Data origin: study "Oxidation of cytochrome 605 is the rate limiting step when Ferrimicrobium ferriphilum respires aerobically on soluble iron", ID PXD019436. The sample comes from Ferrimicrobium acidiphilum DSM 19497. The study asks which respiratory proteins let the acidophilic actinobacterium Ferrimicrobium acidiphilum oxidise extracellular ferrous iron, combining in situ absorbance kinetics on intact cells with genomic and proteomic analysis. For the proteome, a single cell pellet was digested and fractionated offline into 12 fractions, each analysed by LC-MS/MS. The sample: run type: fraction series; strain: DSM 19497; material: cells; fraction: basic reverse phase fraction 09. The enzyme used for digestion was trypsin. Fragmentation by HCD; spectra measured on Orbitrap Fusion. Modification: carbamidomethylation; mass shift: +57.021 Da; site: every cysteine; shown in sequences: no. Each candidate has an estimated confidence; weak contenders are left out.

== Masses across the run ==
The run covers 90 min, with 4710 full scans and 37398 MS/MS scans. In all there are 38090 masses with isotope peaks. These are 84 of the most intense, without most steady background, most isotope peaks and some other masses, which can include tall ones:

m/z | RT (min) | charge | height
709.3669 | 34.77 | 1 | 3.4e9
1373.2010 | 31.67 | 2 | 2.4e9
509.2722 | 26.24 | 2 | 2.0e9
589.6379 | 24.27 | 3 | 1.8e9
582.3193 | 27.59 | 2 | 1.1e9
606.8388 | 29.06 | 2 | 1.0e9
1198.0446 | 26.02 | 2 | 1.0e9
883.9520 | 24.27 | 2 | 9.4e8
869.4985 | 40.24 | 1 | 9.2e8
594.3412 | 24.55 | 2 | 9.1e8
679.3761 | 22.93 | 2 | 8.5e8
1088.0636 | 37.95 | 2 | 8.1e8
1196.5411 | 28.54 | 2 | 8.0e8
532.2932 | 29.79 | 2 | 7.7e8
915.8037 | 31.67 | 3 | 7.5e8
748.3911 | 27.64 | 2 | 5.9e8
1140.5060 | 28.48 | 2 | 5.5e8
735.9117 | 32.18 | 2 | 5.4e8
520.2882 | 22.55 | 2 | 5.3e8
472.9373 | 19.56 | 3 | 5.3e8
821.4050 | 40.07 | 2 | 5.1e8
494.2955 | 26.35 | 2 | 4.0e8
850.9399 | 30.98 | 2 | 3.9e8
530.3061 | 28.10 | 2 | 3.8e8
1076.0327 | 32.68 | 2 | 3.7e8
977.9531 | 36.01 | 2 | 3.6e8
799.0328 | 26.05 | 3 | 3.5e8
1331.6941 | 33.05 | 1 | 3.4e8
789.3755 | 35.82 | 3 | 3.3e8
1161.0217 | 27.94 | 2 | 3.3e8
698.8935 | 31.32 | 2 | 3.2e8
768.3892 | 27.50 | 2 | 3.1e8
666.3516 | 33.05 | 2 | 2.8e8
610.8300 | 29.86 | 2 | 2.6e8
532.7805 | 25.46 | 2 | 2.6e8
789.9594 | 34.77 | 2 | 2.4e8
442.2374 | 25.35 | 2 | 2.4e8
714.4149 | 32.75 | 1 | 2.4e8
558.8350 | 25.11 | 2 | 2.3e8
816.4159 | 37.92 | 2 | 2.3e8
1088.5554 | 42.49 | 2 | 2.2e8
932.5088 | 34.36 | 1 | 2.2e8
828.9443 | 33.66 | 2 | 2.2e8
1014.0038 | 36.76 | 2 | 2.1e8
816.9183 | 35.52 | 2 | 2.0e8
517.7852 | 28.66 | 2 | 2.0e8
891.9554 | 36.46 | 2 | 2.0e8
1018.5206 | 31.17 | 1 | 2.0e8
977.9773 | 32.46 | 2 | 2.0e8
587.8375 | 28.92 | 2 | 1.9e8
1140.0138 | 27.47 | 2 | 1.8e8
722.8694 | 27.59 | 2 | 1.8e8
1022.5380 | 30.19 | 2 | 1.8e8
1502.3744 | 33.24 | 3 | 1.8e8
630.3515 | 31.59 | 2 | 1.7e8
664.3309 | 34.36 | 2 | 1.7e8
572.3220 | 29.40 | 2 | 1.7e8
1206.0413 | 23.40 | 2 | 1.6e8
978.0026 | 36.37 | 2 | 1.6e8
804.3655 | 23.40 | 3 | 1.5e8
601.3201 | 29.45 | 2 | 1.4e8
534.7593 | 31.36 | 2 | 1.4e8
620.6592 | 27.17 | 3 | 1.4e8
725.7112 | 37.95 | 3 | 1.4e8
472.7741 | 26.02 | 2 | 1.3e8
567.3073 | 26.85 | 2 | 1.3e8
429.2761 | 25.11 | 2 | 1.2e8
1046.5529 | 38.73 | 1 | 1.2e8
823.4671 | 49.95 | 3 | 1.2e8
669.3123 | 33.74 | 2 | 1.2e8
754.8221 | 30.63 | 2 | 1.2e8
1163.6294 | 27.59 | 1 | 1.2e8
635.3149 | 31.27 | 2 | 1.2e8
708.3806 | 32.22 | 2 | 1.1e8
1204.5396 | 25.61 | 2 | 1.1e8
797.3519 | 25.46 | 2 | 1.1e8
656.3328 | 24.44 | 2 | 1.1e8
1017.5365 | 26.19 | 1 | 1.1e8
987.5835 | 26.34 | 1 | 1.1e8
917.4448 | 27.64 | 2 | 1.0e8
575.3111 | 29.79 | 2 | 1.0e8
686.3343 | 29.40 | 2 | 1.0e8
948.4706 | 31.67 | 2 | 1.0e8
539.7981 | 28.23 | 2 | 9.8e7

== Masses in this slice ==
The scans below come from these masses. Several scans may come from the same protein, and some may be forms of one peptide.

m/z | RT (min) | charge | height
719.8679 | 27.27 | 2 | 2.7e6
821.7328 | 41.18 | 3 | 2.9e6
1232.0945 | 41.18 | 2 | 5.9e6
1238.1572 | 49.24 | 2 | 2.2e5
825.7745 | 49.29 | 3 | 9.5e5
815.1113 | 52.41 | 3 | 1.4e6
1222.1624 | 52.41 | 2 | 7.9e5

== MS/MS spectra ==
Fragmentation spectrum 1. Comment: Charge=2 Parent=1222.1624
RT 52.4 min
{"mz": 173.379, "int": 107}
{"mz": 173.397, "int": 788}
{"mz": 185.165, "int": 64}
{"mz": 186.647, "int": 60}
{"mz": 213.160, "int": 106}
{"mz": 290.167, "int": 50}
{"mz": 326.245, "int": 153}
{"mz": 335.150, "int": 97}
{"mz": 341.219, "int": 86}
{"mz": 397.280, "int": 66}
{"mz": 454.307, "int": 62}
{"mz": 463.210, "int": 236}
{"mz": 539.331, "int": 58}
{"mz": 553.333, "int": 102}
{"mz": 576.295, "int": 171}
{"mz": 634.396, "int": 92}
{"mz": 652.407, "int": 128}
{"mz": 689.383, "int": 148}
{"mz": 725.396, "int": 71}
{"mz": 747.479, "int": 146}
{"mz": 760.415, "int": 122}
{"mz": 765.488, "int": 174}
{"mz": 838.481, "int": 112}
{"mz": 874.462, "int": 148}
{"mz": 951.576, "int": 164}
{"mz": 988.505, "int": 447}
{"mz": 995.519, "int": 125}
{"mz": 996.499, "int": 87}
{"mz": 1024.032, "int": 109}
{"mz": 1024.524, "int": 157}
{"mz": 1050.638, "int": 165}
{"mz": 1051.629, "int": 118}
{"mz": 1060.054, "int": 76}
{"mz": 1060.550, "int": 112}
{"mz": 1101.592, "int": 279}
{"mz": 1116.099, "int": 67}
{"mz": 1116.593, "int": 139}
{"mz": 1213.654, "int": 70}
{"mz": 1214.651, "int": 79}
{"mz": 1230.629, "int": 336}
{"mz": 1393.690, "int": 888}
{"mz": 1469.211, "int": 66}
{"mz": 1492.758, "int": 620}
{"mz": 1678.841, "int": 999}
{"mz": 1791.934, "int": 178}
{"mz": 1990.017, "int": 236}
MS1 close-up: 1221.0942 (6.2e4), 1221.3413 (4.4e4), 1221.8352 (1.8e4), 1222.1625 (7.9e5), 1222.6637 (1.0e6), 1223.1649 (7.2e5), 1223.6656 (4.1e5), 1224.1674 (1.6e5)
Possible sequences:
- LVIAGPTLWVYEINNALLQCR (prob. 0.99)
Protein: Uncharacterized protein (FEAC_30370, A0A0D8FPM5)
Annotation: a2 at 185.165; b2 at 213.160; b3 at 326.245; y2 at 335.150; int(VIAG) at 341.219; b4 at 397.280; b5 at 454.307; y3 at 463.210; y4 at 576.295; b7-H2O at 634.396; b7 at 652.407; y5 at 689.383; b8-H2O at 747.479; y6 at 760.415; b8 at 765.488; y7 at 874.462; b9 at 951.576; y8 at 988.505; y16(2+) at 995.519; y17(2+) at 1024.032; b10 at 1050.638; y9 at 1101.592; y19(2+) at 1116.099; y19(2+) isotope at 1116.593; p-NH3(2+) at 1213.654; y10 at 1230.629; y11 at 1393.690; y12 at 1492.758; y13 at 1678.841; y14 at 1791.934; y16 at 1990.017

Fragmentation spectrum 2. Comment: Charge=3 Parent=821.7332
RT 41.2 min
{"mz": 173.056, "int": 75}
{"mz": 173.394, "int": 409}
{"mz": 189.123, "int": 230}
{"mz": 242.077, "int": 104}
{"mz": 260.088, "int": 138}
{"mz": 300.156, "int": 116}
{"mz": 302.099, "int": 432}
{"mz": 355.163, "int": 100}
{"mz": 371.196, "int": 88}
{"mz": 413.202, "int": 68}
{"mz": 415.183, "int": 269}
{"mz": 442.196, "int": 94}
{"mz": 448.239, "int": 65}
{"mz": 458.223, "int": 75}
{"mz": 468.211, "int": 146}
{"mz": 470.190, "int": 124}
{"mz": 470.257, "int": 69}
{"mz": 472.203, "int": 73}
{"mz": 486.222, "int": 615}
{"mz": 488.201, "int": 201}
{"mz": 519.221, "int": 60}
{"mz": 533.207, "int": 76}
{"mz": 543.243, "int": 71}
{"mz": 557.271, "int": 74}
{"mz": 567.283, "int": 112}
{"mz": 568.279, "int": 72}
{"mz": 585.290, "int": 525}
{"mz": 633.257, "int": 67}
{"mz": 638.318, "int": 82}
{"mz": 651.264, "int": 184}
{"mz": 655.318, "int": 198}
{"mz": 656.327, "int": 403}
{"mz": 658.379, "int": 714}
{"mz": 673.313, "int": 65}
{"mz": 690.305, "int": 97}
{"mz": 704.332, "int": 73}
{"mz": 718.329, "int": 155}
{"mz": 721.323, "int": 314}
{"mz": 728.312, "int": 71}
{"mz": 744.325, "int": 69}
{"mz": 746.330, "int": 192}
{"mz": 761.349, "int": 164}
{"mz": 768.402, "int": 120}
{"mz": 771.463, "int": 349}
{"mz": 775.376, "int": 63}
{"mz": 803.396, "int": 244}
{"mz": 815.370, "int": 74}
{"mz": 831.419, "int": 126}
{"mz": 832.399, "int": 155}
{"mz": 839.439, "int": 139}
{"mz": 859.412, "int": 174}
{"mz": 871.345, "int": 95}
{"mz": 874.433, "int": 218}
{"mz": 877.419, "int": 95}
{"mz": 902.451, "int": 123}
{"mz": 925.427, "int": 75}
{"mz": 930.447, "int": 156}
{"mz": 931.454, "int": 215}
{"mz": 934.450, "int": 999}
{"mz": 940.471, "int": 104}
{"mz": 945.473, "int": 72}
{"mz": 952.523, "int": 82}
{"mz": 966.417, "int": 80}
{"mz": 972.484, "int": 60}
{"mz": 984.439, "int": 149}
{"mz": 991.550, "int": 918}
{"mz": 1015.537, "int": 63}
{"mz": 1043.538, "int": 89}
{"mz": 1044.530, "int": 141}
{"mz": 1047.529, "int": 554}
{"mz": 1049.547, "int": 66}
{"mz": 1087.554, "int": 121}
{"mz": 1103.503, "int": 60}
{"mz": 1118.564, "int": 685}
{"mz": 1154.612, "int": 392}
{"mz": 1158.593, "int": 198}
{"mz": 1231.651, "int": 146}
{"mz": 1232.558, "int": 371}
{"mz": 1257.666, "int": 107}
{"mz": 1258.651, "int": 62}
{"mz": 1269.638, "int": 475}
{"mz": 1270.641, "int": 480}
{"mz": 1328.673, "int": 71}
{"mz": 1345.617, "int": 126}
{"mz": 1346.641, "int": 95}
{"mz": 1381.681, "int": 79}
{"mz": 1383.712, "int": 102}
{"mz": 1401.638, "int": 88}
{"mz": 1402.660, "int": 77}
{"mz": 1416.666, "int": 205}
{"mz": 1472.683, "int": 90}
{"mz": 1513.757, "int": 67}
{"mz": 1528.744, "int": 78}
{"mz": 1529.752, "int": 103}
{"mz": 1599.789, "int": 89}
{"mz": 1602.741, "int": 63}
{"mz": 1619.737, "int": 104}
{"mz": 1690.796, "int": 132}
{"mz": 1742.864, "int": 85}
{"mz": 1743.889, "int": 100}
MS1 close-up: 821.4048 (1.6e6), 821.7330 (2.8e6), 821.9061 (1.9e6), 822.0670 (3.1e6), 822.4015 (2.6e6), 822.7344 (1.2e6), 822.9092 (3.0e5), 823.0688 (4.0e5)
Possible sequences:
- DGELAVAFANDEIAIGRPSSTCIG (prob. 0.99)
Protein: Uncharacterized protein (FEAC_30370, A0A0D8FPM5)
Annotation: b2 at 173.056; y2 at 189.123; int(GEL) at 300.156; b3 at 302.099; int(GELA) at 371.196; b4 at 415.183; a5 at 458.223; b5-H2O at 468.211; int(NDEI) at 472.203; b5 at 486.222; y5-H2O at 519.221; int(PSSTC) at 533.207; b6-H2O at 567.283; b6 at 585.290; b7-H2O at 638.318; b7 at 656.327; y7 at 721.323; b8 at 803.396; y8-H2O at 859.412; b9 at 874.433; y8 at 877.419; y9 at 934.450; y10 at 1047.529; b11 at 1103.503; y11 at 1118.564; y12 at 1231.651; b12 at 1232.558; b13 at 1345.617; b14 at 1416.666; b15 at 1529.752; b17 at 1742.864

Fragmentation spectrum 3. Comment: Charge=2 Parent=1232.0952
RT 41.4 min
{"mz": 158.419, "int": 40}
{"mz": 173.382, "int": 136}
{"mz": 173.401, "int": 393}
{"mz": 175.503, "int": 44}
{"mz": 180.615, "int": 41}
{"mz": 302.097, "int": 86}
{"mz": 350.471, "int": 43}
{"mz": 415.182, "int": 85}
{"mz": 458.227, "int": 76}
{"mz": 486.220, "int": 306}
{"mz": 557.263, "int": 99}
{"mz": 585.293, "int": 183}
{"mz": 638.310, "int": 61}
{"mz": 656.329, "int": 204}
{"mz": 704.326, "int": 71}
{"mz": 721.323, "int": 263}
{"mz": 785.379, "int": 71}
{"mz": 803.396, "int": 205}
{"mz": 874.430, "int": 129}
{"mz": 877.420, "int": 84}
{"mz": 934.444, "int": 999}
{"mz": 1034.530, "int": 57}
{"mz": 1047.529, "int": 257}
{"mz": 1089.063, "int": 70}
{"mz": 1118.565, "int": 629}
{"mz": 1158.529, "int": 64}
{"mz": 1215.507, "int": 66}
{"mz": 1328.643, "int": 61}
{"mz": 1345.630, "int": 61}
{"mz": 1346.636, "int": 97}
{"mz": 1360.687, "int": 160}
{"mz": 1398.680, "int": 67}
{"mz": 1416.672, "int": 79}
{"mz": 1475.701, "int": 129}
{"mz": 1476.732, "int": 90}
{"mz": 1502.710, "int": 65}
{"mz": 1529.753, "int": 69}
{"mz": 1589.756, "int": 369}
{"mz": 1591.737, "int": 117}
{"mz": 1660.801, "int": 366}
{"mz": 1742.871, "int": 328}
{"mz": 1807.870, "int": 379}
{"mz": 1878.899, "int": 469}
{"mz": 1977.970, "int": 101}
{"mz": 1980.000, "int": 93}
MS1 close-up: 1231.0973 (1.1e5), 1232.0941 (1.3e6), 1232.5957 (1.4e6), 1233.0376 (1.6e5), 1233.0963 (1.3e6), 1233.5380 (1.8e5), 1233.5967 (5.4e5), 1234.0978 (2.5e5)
Same neutral mass as scan 2, in a different charge state and at about the same time. Recurring here: that scan's b14, b15, b17, y7, y8, y9, y10 and y11.
Possible sequences:
- DGELAVAFANDEIAIGRPSSTCIG (prob. 0.99)
Protein: Uncharacterized protein (FEAC_30370, A0A0D8FPM5)
Annotation: b3 at 302.097; b4 at 415.182; a5 at 458.227; b5 at 486.220; b6 at 585.293; b7-H2O at 638.310; b7 at 656.329; y7 at 721.323; b8-H2O at 785.379; b8 at 803.396; b9 at 874.430; y8 at 877.420; y9 at 934.444; y10 at 1047.529; y11 at 1118.565; b12-NH3 at 1215.507; b13 at 1345.630; b13 isotope at 1346.636; y13 at 1360.687; b14 at 1416.672; y14 at 1475.701; b15 at 1529.753; y15 at 1589.756; y16 at 1660.801; b17 at 1742.871; y17 at 1807.870; y18 at 1878.899; y19 at 1977.970

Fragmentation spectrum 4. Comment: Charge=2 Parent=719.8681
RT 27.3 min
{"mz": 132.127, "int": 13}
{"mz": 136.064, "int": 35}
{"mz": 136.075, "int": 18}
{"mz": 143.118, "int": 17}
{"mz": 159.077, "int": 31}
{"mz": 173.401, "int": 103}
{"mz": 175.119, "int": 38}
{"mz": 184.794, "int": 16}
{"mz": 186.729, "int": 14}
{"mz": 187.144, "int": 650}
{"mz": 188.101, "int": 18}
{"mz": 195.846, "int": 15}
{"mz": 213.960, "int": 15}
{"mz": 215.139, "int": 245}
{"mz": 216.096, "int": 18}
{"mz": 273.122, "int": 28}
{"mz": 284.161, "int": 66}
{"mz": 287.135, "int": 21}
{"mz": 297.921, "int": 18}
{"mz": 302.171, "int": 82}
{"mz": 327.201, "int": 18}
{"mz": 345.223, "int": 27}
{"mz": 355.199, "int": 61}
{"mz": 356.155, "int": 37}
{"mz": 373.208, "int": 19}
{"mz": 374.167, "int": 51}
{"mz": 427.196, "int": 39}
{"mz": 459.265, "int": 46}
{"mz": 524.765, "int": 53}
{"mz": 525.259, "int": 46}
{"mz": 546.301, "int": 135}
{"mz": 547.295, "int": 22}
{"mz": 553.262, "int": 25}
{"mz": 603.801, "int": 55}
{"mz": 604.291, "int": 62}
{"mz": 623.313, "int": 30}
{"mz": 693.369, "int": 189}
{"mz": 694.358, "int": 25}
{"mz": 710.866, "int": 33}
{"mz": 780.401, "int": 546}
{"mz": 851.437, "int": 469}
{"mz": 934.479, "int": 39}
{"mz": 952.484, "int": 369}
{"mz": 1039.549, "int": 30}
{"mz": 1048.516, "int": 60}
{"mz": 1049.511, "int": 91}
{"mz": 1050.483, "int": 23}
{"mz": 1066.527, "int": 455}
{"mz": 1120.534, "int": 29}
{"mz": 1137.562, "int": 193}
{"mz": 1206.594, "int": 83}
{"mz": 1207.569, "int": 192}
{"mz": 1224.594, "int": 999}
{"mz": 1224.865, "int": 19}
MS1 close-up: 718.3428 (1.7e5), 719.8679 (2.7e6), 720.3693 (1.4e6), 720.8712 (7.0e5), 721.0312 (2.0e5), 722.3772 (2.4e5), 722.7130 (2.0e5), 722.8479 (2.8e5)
Possible sequences:
- TISANTASFSNGLR (prob. 0.99)
Protein: Uncharacterized protein (FEAC_30370, A0A0D8FPM5)
Annotation: int(SA) at 159.077; y1 at 175.119; a2 at 187.144; int(NT-CO) at 188.101; b2 at 215.139; int(NT) at 216.096; b3-H2O at 284.161; int(ANT) at 287.135; b3 at 302.171; y3 at 345.223; b4-H2O at 355.199; b4 at 373.208; int(SANT) at 374.167; y4 at 459.265; y10-H2O(2+) at 524.765; y10-NH3(2+) at 525.259; y5 at 546.301; y12-H2O(2+) at 603.801; y12-NH3(2+) at 604.291; y6 at 693.369; p-H2O(2+) at 710.866; y7 at 780.401; y8 at 851.437; y9-H2O at 934.479; y9 at 952.484; y10-H2O at 1048.516; y10 at 1066.527; y11-NH3 at 1120.534; y11 at 1137.562; y12-H2O at 1206.594; y12-NH3 at 1207.569; y12 at 1224.594

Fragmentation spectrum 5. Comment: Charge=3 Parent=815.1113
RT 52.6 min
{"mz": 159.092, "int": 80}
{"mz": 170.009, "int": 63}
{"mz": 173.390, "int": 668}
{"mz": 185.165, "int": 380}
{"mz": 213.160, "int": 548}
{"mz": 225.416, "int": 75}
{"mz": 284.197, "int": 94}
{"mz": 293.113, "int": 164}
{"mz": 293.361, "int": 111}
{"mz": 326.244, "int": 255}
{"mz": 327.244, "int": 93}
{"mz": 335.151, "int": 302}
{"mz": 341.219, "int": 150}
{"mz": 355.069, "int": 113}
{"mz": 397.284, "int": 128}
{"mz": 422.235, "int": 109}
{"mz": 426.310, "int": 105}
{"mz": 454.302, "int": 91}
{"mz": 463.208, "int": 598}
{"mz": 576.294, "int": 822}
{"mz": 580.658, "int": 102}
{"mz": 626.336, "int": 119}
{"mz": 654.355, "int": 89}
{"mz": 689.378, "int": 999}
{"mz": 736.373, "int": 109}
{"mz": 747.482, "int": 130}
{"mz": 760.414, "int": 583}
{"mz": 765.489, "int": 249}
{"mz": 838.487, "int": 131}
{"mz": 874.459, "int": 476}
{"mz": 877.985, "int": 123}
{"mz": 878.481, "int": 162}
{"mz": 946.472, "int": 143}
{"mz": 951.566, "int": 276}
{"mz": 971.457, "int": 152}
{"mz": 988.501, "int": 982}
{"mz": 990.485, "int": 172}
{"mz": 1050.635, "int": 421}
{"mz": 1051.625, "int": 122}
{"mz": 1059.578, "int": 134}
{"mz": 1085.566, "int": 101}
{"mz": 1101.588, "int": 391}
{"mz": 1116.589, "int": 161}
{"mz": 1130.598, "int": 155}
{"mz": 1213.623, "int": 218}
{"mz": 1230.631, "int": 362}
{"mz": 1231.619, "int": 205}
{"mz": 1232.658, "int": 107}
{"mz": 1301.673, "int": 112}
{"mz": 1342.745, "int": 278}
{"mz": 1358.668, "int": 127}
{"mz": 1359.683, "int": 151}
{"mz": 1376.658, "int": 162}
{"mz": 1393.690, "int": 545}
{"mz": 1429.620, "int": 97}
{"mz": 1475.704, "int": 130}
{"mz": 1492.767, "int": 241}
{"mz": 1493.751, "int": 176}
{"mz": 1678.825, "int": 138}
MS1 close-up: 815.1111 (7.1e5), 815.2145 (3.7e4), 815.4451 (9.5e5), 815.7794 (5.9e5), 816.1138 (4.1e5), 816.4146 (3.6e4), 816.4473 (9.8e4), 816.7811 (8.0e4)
The same neutral mass as scan 1, at another charge and at about the same time. Shared peaks include scan 1's y6, y7, y8, y9, y10, y11, y12 and y13.
Possible sequences:
- LVIAGPTLWVYEINNALLQCR (prob. 0.99)
Protein: Uncharacterized protein (FEAC_30370, A0A0D8FPM5)
Annotation: imm(W) at 159.092; a2 at 185.165; b2 at 213.160; int(VIA) at 284.197; int(YE) at 293.113; b3 at 326.244; y2 at 335.151; int(VIAG) at 341.219; b4 at 397.284; a5 at 426.310; b5 at 454.302; y3 at 463.208; y4 at 576.294; y5 at 689.378; b8-H2O at 747.482; y6 at 760.414; b8 at 765.489; y7 at 874.459; b9 at 951.566; y8 at 988.501; b10 at 1050.635; y9 at 1101.588; y10 at 1230.631; b12 at 1342.745; y11-NH3 at 1376.658; y11 at 1393.690; y12 at 1492.767; y13 at 1678.825

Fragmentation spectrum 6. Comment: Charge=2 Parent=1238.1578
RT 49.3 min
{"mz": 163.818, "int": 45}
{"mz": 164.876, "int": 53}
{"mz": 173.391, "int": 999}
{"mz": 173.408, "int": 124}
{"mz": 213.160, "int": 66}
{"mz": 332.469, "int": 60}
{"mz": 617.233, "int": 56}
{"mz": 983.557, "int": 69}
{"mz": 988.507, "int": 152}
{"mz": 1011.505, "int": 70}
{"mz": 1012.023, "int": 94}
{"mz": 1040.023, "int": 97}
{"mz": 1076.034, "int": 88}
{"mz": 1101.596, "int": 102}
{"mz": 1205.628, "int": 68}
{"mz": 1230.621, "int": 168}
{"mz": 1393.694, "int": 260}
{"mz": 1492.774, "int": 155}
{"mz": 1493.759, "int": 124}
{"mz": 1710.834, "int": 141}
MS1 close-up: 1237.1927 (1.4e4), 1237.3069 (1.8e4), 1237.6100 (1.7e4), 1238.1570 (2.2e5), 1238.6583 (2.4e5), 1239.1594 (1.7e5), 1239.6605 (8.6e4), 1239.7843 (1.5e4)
Possible sequences:
- LVIAGPTLW[+31.9898]VYEINNALLQCR (prob. 0.40)
Protein: Uncharacterized protein (FEAC_30370, A0A0D8FPM5), if the peptide is right
Annotation: b2 at 213.160; b9 at 983.557; y8 at 988.507; y16(2+) at 1011.505; y17(2+) at 1040.023; y9 at 1101.596; y10 at 1230.621; y11 at 1393.694; y12 at 1492.774; y13 at 1710.834

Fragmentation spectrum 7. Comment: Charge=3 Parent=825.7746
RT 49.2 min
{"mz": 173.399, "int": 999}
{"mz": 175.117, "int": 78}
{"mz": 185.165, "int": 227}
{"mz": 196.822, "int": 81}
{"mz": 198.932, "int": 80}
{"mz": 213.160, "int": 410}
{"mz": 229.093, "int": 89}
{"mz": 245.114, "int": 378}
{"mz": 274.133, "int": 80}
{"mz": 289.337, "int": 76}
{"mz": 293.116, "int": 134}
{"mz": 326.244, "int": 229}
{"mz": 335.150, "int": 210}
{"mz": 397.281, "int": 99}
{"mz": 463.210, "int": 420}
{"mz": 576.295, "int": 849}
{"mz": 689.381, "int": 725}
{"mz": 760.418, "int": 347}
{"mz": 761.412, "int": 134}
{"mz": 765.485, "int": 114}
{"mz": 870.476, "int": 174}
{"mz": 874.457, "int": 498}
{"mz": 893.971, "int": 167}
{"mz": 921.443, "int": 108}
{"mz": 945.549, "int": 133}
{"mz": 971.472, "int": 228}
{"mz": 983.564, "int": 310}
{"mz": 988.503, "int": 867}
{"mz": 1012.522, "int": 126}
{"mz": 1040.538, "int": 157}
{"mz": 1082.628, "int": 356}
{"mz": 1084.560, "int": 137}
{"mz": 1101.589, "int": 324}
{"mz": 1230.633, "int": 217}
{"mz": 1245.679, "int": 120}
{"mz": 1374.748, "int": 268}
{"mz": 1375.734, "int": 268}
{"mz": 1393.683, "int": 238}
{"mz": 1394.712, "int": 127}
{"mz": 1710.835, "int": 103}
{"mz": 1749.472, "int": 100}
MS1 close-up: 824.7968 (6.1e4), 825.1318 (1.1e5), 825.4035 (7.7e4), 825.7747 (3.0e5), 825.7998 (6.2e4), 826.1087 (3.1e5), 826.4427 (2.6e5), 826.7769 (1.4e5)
Relative to scan 5, the neutral mass is about 31.99 Da heavier. Shared peaks include scan 5's y4, y5, y6, y7, y8, y9, y10 and y11. Shifted by that mass: scan 5's b9 to 983.564, b10 to 1082.628, b12 to 1374.748, y13 to 1710.835.
Possible sequences:
- LVIAGPTLW[+31.9898]VYEINNALLQCR (prob. 0.90)
Protein: Uncharacterized protein (FEAC_30370, A0A0D8FPM5)
Annotation: y1 at 175.117; a2 at 185.165; b2 at 213.160; int(NN) at 229.093; int(YE) at 293.116; b3 at 326.244; y2 at 335.150; b4 at 397.281; y3 at 463.210; y4 at 576.295; y5 at 689.381; y6 at 760.418; b8 at 765.485; y7 at 874.457; y8-NH3 at 971.472; b9 at 983.564; y8 at 988.503; b10 at 1082.628; y9-NH3 at 1084.560; y9 at 1101.589; y10 at 1230.633; b11 at 1245.679; b12 at 1374.748; y11 at 1393.683; y13 at 1710.835

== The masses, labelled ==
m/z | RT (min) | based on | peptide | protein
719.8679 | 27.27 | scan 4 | TISANTASFSNGLR | Uncharacterized protein (A0A0D8FPM5)
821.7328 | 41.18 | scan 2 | DGELAVAFANDEIAIGRPSSTCIG | Uncharacterized protein (A0A0D8FPM5)
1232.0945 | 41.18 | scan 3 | DGELAVAFANDEIAIGRPSSTCIG | Uncharacterized protein (A0A0D8FPM5)
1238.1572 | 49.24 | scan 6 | LVIAGPTLW[+31.9898]VYEINNALLQCR (only a guess) | Uncharacterized protein (A0A0D8FPM5), if the peptide is right
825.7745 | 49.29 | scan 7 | LVIAGPTLW[+31.9898]VYEINNALLQCR | Uncharacterized protein (A0A0D8FPM5)
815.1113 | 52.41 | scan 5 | LVIAGPTLWVYEINNALLQCR | Uncharacterized protein (A0A0D8FPM5)
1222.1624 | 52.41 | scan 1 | LVIAGPTLWVYEINNALLQCR | Uncharacterized protein (A0A0D8FPM5)

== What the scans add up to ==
- Scans 1, 2, 3, 4, 5 and 7: 3 peptides of Uncharacterized protein (FEAC_30370, A0A0D8FPM5). These scans cover residues 627-661 and 686-709 of its 709 residues. Scan 6 may belong here too.